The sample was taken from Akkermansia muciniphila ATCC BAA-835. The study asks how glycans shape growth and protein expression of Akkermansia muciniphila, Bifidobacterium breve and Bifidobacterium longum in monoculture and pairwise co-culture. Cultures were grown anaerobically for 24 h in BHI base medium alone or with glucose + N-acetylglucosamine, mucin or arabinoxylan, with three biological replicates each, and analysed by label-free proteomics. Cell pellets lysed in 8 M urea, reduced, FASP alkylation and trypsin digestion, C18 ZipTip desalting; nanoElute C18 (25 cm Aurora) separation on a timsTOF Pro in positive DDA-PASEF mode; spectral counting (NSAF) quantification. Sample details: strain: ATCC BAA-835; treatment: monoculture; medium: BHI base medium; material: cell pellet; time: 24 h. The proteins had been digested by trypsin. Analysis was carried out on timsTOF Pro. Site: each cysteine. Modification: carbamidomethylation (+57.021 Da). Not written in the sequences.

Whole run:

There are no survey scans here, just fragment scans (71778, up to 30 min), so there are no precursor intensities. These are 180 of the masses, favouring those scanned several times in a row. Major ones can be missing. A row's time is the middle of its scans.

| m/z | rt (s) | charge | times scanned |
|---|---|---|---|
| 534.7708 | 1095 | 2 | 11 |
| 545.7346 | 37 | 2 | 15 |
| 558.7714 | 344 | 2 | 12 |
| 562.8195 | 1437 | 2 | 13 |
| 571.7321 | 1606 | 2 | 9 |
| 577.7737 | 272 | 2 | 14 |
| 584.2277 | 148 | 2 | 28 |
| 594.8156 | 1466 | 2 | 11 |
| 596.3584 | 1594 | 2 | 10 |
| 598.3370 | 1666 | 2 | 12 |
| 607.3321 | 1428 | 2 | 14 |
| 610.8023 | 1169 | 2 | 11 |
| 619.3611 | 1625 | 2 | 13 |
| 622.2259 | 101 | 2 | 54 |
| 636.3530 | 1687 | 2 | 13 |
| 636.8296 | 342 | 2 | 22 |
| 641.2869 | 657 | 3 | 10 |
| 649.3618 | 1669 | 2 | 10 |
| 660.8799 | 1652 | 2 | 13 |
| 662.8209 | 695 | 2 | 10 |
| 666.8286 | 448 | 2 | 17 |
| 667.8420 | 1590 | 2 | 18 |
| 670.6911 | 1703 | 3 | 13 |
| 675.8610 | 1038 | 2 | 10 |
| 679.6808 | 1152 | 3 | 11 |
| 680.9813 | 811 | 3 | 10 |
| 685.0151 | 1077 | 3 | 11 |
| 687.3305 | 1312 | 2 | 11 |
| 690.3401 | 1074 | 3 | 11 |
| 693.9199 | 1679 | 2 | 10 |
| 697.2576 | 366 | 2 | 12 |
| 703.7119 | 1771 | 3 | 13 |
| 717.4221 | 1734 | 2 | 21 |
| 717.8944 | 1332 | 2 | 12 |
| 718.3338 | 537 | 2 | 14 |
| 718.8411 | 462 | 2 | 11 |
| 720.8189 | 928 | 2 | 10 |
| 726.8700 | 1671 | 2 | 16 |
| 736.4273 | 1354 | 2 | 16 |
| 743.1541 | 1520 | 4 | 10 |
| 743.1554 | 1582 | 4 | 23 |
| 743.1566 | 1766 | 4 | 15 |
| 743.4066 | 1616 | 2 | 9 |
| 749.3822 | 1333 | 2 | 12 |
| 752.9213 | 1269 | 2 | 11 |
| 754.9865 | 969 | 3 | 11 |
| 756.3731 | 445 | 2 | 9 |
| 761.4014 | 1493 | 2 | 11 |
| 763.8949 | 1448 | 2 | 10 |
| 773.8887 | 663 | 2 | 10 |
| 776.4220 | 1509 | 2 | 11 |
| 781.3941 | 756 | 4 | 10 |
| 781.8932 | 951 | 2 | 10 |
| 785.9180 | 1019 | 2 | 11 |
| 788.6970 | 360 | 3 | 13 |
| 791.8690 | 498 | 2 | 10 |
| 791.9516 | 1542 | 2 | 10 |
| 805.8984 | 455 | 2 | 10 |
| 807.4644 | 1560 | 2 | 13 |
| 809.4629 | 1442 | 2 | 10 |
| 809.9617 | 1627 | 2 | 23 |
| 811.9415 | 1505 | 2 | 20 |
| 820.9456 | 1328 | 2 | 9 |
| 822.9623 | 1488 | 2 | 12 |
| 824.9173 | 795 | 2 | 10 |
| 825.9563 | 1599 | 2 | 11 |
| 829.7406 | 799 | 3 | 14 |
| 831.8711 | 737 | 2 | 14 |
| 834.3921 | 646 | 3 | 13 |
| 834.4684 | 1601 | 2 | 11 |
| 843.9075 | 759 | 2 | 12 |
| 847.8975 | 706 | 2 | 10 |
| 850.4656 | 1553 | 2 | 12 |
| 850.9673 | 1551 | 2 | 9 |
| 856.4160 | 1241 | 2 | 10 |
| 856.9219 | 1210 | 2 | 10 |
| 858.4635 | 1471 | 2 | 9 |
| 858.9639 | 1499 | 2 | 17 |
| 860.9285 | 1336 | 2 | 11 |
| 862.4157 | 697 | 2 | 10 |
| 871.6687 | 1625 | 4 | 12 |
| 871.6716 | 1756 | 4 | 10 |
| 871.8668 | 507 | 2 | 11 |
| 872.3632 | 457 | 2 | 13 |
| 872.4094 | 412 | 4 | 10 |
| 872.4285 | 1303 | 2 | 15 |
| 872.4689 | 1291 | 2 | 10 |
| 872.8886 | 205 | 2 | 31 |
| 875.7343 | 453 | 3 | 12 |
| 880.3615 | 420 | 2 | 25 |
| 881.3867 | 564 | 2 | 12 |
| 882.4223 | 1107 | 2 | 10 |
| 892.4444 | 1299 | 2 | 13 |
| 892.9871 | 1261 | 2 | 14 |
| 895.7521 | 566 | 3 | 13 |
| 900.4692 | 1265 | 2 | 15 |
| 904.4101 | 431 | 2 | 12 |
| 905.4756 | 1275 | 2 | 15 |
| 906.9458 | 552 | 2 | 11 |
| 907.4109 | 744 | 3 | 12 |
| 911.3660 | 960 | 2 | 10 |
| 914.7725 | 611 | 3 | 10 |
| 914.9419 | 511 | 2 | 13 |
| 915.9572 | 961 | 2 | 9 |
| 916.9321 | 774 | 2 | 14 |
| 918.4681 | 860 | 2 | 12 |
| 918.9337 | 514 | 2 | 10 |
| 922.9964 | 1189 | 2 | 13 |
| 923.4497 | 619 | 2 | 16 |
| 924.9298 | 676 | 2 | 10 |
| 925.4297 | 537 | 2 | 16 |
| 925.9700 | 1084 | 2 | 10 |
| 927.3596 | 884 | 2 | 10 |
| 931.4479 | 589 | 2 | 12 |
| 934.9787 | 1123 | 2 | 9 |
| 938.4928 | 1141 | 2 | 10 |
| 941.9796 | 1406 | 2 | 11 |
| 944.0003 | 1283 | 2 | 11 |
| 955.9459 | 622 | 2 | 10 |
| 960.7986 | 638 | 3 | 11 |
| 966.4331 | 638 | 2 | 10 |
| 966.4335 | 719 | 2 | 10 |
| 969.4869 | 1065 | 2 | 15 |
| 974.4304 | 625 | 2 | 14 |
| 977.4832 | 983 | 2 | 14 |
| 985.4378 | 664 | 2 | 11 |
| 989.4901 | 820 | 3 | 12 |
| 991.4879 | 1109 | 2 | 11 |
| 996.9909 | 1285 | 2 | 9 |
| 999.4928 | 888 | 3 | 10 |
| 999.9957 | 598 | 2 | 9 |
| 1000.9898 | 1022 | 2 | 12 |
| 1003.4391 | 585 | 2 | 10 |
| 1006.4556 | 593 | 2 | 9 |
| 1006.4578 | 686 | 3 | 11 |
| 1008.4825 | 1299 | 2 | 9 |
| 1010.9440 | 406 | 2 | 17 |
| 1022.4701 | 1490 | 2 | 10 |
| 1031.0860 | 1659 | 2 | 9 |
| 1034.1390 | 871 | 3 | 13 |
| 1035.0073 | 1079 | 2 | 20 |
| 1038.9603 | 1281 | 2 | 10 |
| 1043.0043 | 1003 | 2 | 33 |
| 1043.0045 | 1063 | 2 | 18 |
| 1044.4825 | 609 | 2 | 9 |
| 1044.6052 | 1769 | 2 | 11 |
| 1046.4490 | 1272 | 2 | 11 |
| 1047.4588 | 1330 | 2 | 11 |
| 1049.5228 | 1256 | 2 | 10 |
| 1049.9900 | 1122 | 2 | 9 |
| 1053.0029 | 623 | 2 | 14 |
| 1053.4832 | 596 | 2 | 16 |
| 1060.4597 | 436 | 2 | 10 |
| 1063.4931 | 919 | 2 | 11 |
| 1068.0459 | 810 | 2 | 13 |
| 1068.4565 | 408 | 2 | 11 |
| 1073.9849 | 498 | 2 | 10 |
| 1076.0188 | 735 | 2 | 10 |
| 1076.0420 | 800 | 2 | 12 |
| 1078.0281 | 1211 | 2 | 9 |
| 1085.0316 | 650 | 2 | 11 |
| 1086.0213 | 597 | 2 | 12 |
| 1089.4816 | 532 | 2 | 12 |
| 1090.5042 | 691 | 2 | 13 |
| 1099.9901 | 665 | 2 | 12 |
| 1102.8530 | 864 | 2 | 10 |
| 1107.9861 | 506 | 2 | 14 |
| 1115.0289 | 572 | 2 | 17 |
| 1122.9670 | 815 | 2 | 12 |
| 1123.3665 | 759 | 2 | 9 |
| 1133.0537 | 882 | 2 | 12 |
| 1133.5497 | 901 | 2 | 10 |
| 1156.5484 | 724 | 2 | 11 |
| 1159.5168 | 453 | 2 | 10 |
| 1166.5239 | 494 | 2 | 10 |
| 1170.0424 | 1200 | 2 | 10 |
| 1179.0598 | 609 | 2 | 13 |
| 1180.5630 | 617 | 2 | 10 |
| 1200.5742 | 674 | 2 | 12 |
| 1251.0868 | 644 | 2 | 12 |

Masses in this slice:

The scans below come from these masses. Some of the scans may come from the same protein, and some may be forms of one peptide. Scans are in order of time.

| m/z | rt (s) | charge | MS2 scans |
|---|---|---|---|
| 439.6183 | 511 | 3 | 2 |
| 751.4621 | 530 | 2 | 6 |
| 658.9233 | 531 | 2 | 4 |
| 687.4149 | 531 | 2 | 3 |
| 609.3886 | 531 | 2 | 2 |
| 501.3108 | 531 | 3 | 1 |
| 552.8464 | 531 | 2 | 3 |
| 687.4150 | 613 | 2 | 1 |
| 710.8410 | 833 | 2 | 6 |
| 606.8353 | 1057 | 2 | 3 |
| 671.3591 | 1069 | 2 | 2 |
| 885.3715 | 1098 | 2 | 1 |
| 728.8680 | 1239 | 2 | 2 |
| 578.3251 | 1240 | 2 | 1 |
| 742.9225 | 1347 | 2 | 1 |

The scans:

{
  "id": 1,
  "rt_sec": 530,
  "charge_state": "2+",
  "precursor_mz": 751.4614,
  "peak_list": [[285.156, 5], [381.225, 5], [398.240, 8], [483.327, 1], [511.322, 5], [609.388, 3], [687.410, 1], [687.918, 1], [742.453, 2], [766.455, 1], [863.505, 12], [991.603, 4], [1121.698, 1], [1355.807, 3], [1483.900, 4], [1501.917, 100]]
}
Annotation: 285.156 = b3 | 381.225 = y3 | 398.240 = b4 | 483.327 = a5 | 511.322 = b5 | 609.388 = y11^2 | 742.453 = parent-H2O^2 | 766.455 = y7 | 863.505 = y8 | 991.603 = y9 | 1121.698 = b11 | 1355.807 = b13 | 1501.917 = parent
Ranked matches:
  GQVIIKPGTVKPHK - firm
Protein: Elongation factor Tu (tuf, B2UQY9)

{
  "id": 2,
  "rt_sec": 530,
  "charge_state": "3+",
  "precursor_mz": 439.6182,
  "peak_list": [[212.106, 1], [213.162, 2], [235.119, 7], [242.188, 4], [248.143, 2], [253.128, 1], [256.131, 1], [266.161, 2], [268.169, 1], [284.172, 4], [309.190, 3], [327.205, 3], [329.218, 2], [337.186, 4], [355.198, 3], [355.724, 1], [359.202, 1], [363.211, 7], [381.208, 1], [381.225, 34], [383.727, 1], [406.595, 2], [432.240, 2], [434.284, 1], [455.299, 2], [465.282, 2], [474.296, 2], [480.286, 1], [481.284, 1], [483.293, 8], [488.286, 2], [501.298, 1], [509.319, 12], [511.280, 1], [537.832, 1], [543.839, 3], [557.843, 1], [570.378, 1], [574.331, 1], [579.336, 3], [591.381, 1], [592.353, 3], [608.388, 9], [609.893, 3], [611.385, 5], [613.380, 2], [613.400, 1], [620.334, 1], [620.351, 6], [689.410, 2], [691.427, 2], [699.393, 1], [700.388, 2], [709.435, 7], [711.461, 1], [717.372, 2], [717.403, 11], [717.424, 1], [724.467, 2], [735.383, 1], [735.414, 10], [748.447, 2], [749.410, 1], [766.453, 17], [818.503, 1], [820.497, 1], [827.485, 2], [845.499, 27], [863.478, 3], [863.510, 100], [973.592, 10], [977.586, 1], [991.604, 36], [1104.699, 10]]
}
Relative to scan 1, the neutral mass is about 185.08 Da lighter. The peaks in common include scan 1's y3, y7, y8 and y9. Shifted by that mass: that scan's b4 to 213.162 (b2 here).
Annotation: 213.162 = b2 | 235.119 = internal PH | 242.188 = internal IK | 256.131 = internal PGT | 266.161 = y2-H2O | 284.172 = y2 | 329.218 = internal TVK | 355.198 = internal PGTV | 363.211 = y3-H2O | 381.225 = y3 | 406.595 = y11^3 | 483.293 = internal PGTVK | 509.319 = y4 | 543.839 = y10-H2O^2 | 591.381 = b6-NH3 | 608.388 = y5 | 691.427 = y6-H2O | 709.435 = y6 | 748.447 = y7-H2O | 766.453 = y7 | 845.499 = y8-H2O | 863.510 = y8 | 973.592 = y9-H2O | 991.604 = y9 | 1104.699 = y10
Ranked matches:
  VIIKPGTVKPHK - firm
Protein: Elongation factor Tu (tuf, B2UQY9)

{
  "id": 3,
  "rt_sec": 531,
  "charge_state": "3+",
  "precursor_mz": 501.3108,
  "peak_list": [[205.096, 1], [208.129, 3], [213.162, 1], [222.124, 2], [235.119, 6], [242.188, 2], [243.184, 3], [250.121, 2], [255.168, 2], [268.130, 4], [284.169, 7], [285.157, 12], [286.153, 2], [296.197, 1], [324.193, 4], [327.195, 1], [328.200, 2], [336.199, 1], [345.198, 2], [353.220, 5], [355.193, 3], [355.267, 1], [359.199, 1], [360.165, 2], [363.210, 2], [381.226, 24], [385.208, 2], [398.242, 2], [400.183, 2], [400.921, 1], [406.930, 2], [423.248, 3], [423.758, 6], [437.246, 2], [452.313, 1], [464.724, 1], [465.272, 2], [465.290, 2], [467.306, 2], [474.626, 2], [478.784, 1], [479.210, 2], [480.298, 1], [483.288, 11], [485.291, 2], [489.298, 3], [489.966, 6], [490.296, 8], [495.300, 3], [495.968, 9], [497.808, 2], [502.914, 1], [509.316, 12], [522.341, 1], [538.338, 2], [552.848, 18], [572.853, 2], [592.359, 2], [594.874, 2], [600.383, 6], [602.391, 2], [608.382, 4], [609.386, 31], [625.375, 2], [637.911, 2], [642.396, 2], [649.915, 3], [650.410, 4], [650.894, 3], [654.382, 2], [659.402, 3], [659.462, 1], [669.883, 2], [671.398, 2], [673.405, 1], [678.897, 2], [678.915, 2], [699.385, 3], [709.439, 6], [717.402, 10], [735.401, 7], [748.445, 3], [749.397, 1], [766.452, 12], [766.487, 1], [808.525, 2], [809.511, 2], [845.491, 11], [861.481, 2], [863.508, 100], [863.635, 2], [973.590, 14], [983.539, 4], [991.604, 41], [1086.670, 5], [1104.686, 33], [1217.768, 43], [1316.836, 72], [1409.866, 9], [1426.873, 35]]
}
The same neutral mass as scan 1, in a different charge state and at about the same time. Shared peaks include scan 1's b3, b4, y3, y7, y8, y9 and y11^2.
Annotation: 235.119 = internal PH | 242.188 = internal IK | 255.168 = y4^2 | 268.130 = b3-NH3 | 284.169 = y2 | 285.157 = b3 | 355.267 = internal IIK | 363.210 = y3-H2O | 381.226 = y3 | 398.242 = b4 | 423.248 = y8-H2O^2 | 483.288 = internal PGTVK | 495.300 = parent-H2O^3 | 509.316 = y4 | 552.848 = y10^2 | 600.383 = y11-H2O^2 | 608.382 = y5 | 609.386 = y11^2 | 649.915 = y12-H2O^2 | 650.410 = y12-NH3^2 | 709.439 = y6 | 748.445 = y7-H2O | 766.452 = y7 | 845.491 = y8-H2O | 863.508 = y8 | 973.590 = y9-H2O | 991.604 = y9 | 1086.670 = y10-H2O | 1104.686 = y10 | 1217.768 = y11 | 1316.836 = y12 | 1426.873 = y13-H2O
Ranked matches:
  GQVIIKPGTVKPHK - firm
Protein: Elongation factor Tu (tuf, B2UQY9)

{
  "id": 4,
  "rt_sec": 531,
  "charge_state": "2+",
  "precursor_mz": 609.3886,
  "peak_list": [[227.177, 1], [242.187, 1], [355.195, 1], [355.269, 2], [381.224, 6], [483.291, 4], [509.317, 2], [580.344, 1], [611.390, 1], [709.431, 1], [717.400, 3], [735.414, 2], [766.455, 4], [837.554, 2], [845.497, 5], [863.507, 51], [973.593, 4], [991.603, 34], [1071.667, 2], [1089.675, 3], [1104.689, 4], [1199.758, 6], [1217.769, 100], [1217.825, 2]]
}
Relative to scan 2, the neutral mass is about 99.07 Da lighter. Shared peaks include that scan's y3, y4, y6, y7, y8, y9 and y10.
Annotation: 227.177 = b2 | 242.187 = internal IK | 355.195 = internal PGTV | 355.269 = b3 | 381.224 = y3 | 483.291 = internal PGTVK | 509.317 = y4 | 580.344 = internal PGTVKP | 709.431 = y6 | 766.455 = y7 | 837.554 = b8 | 845.497 = y8-H2O | 863.507 = y8 | 973.593 = y9-H2O | 991.603 = y9 | 1071.667 = b10 | 1104.689 = y10 | 1217.769 = parent
Ranked matches:
  IIKPGTVKPHK - firm
Protein: Elongation factor Tu (tuf, B2UQY9)

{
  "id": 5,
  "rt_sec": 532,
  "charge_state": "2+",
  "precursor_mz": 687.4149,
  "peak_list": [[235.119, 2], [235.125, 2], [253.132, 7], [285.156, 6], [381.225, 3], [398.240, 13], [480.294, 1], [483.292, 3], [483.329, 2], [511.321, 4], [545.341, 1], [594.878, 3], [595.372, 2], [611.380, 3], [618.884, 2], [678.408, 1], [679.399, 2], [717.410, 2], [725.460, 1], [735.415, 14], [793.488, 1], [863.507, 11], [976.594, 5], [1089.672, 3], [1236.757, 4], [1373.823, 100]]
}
Relative to scan 1, this peptide measures about 128.09 Da lighter. Recurring here: scan 1's b3, b4 and b5. Shifted by that mass, divided by the ion's charge: scan 1's y3 to 253.132 (y2 here), y8 to 735.415 (y7 here), y9 to 863.507 (y8 here), y11^2 to 545.341 (y10^2 here).
Annotation: 235.119 = y2-H2O | 253.132 = y2 | 285.156 = b3 | 381.225 = y3 | 398.240 = b4 | 480.294 = y4 | 483.292 = internal PGTVK | 483.329 = a5 | 511.321 = b5 | 545.341 = y10^2 | 594.878 = y11^2 | 678.408 = parent-H2O^2 | 717.410 = y7-H2O | 735.415 = y7 | 793.488 = b8 | 863.507 = y8 | 976.594 = y9 | 1089.672 = y10 | 1373.823 = parent
Ranked matches:
  GQVIIKPGTVKPH - firm
Protein: Elongation factor Tu (tuf, B2UQY9)

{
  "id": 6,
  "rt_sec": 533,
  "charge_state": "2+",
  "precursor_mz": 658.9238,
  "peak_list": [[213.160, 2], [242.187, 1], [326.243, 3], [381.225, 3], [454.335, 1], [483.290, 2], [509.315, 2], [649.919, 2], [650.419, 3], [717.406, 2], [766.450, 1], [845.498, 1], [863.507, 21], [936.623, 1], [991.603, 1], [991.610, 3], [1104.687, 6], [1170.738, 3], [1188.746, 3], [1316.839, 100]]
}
The same neutral mass as scan 2, in a different charge state and at about the same time. Recurring here: that scan's b2, y3, y4, y7, y8, y9 and y10.
Annotation: 213.160 = b2 | 326.243 = b3 | 381.225 = y3 | 454.335 = b4 | 483.290 = internal PGTVK | 509.315 = y4 | 649.919 = parent-H2O^2 | 650.419 = parent-NH3^2 | 766.450 = y7 | 845.498 = y8-H2O | 863.507 = y8 | 936.623 = b9 | 991.603 = y9 | 1104.687 = y10 | 1170.738 = b11 | 1316.839 = parent
Ranked matches:
  VIIKPGTVKPHK - firm
Protein: Elongation factor Tu (tuf, B2UQY9)

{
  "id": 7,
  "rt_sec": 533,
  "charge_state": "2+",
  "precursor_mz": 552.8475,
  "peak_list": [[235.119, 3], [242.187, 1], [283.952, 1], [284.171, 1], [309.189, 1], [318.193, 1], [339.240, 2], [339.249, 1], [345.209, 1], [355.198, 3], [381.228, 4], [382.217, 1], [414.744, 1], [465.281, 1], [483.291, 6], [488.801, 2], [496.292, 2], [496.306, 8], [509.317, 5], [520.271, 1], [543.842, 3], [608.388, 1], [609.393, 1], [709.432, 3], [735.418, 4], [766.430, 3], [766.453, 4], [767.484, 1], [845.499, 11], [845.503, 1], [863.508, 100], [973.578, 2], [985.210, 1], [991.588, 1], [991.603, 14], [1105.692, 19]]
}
Compared with scan 4, the neutral mass is about 113.08 Da lighter. The peaks in common include scan 4's y3, y4, y6, y7, y8 and y9. Moved by the same mass: scan 4's b3 to 242.187 (b2 here).
Annotation: 235.119 = internal PH | 242.187 = b2 | 284.171 = y2 | 339.240 = b3 | 355.198 = internal PGTV | 381.228 = y3 | 483.291 = internal PGTVK | 496.306 = y9^2 | 509.317 = y4 | 543.842 = parent-H2O^2 | 608.388 = y5 | 709.432 = y6 | 766.453 = y7 | 845.499 = y8-H2O | 863.508 = y8 | 973.578 = y9-H2O | 991.603 = y9
Ranked matches:
  IKPGTVKPHK - firm
Protein: Elongation factor Tu (tuf, B2UQY9)

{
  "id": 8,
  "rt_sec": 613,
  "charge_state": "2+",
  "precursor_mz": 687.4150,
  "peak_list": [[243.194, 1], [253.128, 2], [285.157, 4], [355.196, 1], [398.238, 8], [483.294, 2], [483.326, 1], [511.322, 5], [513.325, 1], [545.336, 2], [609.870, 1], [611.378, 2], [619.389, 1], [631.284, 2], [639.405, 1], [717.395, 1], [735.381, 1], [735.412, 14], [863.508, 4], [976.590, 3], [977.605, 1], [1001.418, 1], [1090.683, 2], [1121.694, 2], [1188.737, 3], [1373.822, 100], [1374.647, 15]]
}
The same precursor as scan 5. The peaks in common include scan 5's b3, b4, b5, y2, y7, y8, y9 and y10^2.
Annotation: 253.128 = y2 | 285.157 = b3 | 355.196 = internal PGTV | 398.238 = b4 | 483.294 = internal PGTVK | 483.326 = a5 | 511.322 = b5 | 545.336 = y10^2 | 609.870 = b12^2 | 717.395 = y7-H2O | 735.412 = y7 | 863.508 = y8 | 976.590 = y9 | 1121.694 = b11 | 1188.737 = y11 | 1373.822 = parent
Ranked matches:
  GQVIIKPGTVKPH - firm
Protein: Elongation factor Tu (tuf, B2UQY9)

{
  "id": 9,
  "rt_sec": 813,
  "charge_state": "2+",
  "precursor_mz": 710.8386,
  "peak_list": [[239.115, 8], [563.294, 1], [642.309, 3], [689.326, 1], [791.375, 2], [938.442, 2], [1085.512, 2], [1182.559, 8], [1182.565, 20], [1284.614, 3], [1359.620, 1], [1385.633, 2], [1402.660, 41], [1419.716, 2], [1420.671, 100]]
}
Annotation: 239.115 = b2 | 563.294 = y4 | 642.309 = y10^2 | 791.375 = y6 | 938.442 = y7 | 1085.512 = y8 | 1182.565 = y9 | 1420.671 = parent
Ranked matches:
  HTPFFNNYRPQ - firm
Protein: Elongation factor Tu (tuf, B2UQY9)

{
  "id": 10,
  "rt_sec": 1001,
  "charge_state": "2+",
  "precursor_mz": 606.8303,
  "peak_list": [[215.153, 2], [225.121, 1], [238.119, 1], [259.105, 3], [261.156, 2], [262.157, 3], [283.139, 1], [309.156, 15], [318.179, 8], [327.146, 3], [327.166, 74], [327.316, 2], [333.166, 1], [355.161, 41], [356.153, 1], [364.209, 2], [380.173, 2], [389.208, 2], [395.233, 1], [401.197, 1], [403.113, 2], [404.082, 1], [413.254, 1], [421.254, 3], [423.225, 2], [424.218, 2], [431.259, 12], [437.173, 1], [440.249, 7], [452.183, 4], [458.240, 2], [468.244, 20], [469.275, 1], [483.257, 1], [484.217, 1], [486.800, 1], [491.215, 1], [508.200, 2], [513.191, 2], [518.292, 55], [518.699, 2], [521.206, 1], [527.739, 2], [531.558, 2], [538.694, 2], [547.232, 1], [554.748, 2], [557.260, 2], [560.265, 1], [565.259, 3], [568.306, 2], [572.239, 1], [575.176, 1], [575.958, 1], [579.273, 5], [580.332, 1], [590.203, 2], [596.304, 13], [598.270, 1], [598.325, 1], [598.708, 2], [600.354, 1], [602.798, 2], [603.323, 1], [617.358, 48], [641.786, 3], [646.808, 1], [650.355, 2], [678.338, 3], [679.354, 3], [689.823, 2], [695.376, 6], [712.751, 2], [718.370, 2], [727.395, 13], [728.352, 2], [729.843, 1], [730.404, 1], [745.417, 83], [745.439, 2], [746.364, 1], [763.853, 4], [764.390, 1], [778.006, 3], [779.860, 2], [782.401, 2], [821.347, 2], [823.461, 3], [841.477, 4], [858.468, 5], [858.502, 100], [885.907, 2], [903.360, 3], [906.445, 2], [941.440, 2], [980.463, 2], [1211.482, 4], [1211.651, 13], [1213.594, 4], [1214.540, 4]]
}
Annotation: no ion series assigned
Ranked matches: unknown

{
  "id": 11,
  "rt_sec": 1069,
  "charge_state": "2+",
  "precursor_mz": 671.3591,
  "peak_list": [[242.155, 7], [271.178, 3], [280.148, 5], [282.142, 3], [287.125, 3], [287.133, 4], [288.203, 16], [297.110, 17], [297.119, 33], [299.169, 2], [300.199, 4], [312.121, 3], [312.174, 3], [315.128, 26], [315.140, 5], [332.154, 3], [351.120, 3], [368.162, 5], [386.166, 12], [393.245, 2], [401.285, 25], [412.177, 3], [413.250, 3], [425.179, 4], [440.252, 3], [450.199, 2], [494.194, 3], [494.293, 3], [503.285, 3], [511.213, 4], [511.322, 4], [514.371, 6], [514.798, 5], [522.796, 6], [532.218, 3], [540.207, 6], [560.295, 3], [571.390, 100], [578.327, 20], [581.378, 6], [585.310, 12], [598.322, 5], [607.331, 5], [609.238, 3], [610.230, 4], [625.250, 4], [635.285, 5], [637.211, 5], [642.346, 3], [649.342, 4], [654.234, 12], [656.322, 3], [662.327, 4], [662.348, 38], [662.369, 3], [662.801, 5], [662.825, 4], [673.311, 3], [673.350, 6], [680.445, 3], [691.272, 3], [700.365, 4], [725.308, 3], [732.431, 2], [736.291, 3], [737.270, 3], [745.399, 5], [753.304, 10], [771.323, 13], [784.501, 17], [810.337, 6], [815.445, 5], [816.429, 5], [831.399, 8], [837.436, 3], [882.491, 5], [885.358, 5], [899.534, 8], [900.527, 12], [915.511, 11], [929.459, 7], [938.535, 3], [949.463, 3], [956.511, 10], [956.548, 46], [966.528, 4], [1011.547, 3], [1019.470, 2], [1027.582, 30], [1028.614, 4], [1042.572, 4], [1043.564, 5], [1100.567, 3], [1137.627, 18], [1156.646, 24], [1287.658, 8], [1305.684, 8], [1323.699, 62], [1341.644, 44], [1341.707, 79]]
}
Annotation: 271.178 = y2-NH3 | 287.133 = a3 | 288.203 = y2 | 297.119 = b3-H2O | 315.128 = b3 | 386.166 = b4 | 401.285 = y3 | 425.179 = b5-H2O | 514.371 = y4 | 540.207 = b6-H2O | 571.390 = y5 | 578.327 = y11^2 | 598.322 = y12-NH3^2 | 662.348 = parent-H2O^2 | 771.323 = b8 | 784.501 = y7 | 810.337 = b9-H2O | 899.534 = y8 | 938.535 = y9-H2O | 956.548 = y9 | 1027.582 = y10 | 1137.627 = y11-H2O | 1341.707 = parent
Ranked matches:
  EGQAGDNVGLLLR - firm
Protein: Elongation factor Tu (tuf, B2UQY9)

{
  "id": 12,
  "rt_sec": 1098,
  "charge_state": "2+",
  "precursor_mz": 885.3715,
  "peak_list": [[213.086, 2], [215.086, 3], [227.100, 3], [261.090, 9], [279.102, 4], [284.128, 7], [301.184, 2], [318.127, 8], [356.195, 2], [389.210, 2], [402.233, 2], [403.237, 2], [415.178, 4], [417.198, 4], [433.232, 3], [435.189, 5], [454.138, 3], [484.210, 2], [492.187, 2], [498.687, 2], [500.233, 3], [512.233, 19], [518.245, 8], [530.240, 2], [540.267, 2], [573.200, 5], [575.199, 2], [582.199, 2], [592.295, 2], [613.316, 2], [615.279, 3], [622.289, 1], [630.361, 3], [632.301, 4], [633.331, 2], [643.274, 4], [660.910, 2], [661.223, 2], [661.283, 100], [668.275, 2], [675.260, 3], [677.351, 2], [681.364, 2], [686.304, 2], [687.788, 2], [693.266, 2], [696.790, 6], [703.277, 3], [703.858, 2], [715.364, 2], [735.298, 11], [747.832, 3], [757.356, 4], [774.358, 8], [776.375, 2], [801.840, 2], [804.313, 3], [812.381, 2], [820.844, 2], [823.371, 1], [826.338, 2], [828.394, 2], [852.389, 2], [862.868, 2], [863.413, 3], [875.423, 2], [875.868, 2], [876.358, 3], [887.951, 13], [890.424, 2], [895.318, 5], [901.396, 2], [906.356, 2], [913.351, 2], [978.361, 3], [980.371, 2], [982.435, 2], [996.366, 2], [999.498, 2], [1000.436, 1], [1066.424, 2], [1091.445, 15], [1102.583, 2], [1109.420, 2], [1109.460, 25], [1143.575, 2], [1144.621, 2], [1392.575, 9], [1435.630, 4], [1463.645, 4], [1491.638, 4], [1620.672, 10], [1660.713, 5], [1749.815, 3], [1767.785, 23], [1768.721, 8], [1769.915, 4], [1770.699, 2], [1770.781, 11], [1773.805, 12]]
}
Annotation: 227.100 = internal PE | 261.090 = y2-H2O | 279.102 = y2 | 318.127 = b3 | 415.178 = internal EGVE | 417.198 = b4 | 435.189 = y4 | 500.233 = b5-H2O | 512.233 = internal PEGVE | 518.245 = b5 | 643.274 = y6-H2O | 661.283 = y6 | 735.298 = b7 | 774.358 = y7 | 875.423 = y8 | 876.358 = parent-H2O^2 | 895.318 = b8 | 978.361 = b9-H2O | 996.366 = b9 | 1091.445 = b10-H2O | 1109.460 = b10 | 1392.575 = b13 | 1463.645 = a14 | 1491.638 = b14 | 1620.672 = b15
Ranked matches:
  TTDVTGCCTLPEGVEM - firm
Protein: Elongation factor Tu (tuf, B2UQY9)

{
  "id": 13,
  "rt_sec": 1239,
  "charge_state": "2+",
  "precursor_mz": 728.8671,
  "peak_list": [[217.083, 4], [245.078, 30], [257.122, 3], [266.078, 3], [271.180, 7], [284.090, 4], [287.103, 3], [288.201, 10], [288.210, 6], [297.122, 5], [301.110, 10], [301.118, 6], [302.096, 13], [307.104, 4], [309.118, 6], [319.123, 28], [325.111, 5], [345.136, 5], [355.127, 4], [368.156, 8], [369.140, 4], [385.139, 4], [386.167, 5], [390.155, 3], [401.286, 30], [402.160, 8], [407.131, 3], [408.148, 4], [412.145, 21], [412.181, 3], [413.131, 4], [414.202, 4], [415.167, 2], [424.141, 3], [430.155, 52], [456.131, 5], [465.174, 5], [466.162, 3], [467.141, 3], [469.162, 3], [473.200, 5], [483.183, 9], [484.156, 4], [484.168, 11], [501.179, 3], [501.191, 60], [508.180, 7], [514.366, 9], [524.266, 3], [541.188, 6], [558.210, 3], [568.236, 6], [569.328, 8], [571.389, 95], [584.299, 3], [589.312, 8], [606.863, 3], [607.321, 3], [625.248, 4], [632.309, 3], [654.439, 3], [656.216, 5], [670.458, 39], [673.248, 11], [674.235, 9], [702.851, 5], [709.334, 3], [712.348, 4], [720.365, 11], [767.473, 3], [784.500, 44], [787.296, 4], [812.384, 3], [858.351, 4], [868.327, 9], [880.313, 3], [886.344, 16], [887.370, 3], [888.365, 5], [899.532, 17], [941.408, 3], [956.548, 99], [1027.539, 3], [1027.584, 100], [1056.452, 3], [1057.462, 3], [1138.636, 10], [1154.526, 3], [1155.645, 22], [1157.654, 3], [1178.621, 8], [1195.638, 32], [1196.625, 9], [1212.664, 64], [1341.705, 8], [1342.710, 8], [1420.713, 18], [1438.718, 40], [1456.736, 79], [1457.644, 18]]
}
Against scan 11, the neutral mass is about 115.02 Da heavier. Recurring here: scan 11's y2, y3, y4, y5, y7, y8, y9 and y10. Shifted by that mass: that scan's b3 to 430.155 (b4 here), b4 to 501.191 (b5 here), b8 to 886.344 (b9 here).
Annotation: 217.083 = a2 | 245.078 = b2 | 257.122 = internal GQA | 271.180 = y2-NH3 | 284.090 = b3-H2O | 288.201 = y2 | 302.096 = b3 | 386.167 = internal EGQA | 401.286 = y3 | 402.160 = a4 | 412.145 = b4-H2O | 413.131 = b4-NH3 | 430.155 = b4 | 473.200 = a5 | 483.183 = b5-H2O | 484.168 = b5-NH3 | 501.191 = b5 | 514.366 = y4 | 541.188 = b6-NH3 | 558.210 = b6 | 569.328 = y11-H2O^2 | 571.389 = y5 | 656.216 = b7-NH3 | 670.458 = y6 | 673.248 = b7 | 720.365 = parent-NH3^2 | 767.473 = y7-NH3 | 784.500 = y7 | 858.351 = a9 | 868.327 = b9-H2O | 886.344 = b9 | 899.532 = y8 | 956.548 = y9 | 1027.584 = y10 | 1056.452 = b11 | 1057.462 = b11 13C | 1155.645 = y11 | 1195.638 = y12-NH3 | 1212.664 = y12 | 1341.705 = y13 | 1342.710 = y13 13C | 1456.736 = parent
Ranked matches:
  DEGQAGDNVGLLLR - firm
Protein: Elongation factor Tu (tuf, B2UQY9)

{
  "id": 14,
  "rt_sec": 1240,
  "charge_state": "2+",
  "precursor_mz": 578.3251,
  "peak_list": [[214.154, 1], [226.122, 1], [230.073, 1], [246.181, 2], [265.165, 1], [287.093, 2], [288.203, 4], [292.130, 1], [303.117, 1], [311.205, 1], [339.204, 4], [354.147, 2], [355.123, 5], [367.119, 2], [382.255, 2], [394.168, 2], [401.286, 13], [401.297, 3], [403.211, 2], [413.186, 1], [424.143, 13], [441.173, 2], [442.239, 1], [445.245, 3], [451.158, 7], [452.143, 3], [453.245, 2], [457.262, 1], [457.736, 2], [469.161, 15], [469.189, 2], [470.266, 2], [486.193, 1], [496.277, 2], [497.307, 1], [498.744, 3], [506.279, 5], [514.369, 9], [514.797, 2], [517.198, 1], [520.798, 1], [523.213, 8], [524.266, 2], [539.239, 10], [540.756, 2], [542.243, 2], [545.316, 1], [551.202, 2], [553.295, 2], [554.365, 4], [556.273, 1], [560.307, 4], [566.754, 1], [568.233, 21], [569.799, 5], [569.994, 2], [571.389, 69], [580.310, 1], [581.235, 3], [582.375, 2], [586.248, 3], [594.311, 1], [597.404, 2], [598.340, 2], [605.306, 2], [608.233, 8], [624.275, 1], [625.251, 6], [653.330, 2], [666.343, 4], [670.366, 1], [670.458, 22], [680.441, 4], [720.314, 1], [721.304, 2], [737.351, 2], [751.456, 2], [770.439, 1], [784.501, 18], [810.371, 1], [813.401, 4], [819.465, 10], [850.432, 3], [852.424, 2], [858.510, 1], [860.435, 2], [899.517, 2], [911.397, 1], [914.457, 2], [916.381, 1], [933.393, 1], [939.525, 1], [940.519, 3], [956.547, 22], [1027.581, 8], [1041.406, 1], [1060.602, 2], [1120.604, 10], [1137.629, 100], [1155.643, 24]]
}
Against scan 11, this peptide measures about 186.07 Da lighter. Shared peaks include scan 11's y2, y3, y4, y5, y7, y9 and y10.
Annotation: 288.203 = y2 | 355.123 = b4-NH3 | 401.286 = y3 | 469.161 = b5-NH3 | 470.266 = y9-NH3^2 | 486.193 = b5 | 514.369 = y4 | 554.365 = y5-NH3 | 568.233 = b6-NH3 | 571.389 = y5 | 624.275 = b7-H2O | 625.251 = b7-NH3 | 670.458 = y6 | 737.351 = b8-H2O | 784.501 = y7 | 850.432 = b9-H2O | 939.525 = y9-NH3 | 956.547 = y9 | 1027.581 = y10 | 1155.643 = parent
Ranked matches:
  QAGDNVGLLLR - firm
Protein: Elongation factor Tu (tuf, B2UQY9)

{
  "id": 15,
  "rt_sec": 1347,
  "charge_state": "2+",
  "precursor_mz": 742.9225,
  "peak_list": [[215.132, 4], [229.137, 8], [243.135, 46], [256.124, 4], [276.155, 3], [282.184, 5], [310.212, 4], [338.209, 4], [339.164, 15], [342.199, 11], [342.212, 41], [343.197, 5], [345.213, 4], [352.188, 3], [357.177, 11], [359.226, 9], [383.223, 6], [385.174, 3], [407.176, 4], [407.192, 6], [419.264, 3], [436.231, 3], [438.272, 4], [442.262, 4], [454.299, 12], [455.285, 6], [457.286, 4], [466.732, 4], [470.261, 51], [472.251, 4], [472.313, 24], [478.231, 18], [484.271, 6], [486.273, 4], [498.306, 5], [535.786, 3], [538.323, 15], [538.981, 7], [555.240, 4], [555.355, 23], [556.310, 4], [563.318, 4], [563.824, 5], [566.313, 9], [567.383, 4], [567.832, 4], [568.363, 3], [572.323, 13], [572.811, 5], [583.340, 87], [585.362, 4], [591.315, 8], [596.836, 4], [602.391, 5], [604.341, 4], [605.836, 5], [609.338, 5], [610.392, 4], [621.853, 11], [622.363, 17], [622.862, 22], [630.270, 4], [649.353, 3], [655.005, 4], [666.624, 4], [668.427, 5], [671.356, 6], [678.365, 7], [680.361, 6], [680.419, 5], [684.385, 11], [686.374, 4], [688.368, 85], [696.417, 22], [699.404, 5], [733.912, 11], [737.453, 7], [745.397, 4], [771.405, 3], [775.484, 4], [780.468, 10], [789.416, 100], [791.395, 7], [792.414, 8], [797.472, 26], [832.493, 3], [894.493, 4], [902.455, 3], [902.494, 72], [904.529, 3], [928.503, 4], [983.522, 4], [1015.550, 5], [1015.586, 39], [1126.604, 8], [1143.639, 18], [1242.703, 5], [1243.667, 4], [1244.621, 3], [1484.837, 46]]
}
Annotation: 243.135 = b2 | 276.155 = y2 | 339.164 = internal EVQ-H2O | 342.199 = b3 | 357.177 = internal EVQ | 407.192 = y3 | 442.262 = a4 | 454.299 = internal VQLI | 470.261 = b4 | 478.231 = y4 | 563.318 = y10-H2O^2 | 563.824 = y10-H2O^2 13C | 566.313 = b5-NH3 | 572.323 = y10^2 | 583.340 = b5 | 591.315 = y5 | 621.853 = y11^2 | 668.427 = a6 | 671.356 = y6-NH3 | 686.374 = y12^2 | 688.368 = y6 | 696.417 = b6 | 733.912 = parent-H2O^2 | 771.405 = y7-H2O | 789.416 = y7 | 797.472 = b7 | 902.494 = y8 | 1015.586 = y9 | 1126.604 = y10-NH3 | 1143.639 = y10 | 1242.703 = y11 | 1484.837 = parent
Ranked matches:
  LEVQLITPIAMEK - firm
Protein: Elongation factor Tu (tuf, B2UQY9)

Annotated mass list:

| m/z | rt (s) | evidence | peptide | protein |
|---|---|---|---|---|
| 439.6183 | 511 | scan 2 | VIIKPGTVKPHK | tuf |
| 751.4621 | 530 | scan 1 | GQVIIKPGTVKPHK | tuf |
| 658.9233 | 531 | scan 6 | VIIKPGTVKPHK | tuf |
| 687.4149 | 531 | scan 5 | GQVIIKPGTVKPH | tuf |
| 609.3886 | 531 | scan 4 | IIKPGTVKPHK | tuf |
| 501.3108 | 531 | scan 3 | GQVIIKPGTVKPHK | tuf |
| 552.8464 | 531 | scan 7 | IKPGTVKPHK | tuf |
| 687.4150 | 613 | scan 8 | GQVIIKPGTVKPH | tuf |
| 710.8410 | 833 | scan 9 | HTPFFNNYRPQ | tuf |
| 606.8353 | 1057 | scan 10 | unassigned | - |
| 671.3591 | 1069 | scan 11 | EGQAGDNVGLLLR | tuf |
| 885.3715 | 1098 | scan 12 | TTDVTGCCTLPEGVEM | tuf |
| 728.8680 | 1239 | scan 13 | DEGQAGDNVGLLLR | tuf |
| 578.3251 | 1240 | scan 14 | QAGDNVGLLLR | tuf |
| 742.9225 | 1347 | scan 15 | LEVQLITPIAMEK | tuf |

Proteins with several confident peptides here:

- Scans 1, 2, 3, 4, 5, 6, 7, 8, 9, 11, 12, 13, 14 and 15: 11 peptides of Elongation factor Tu (tuf, B2UQY9). These scans cover residues 267-280, 290-303, 320-330, 335-350 and 359-371 of its 394 residues.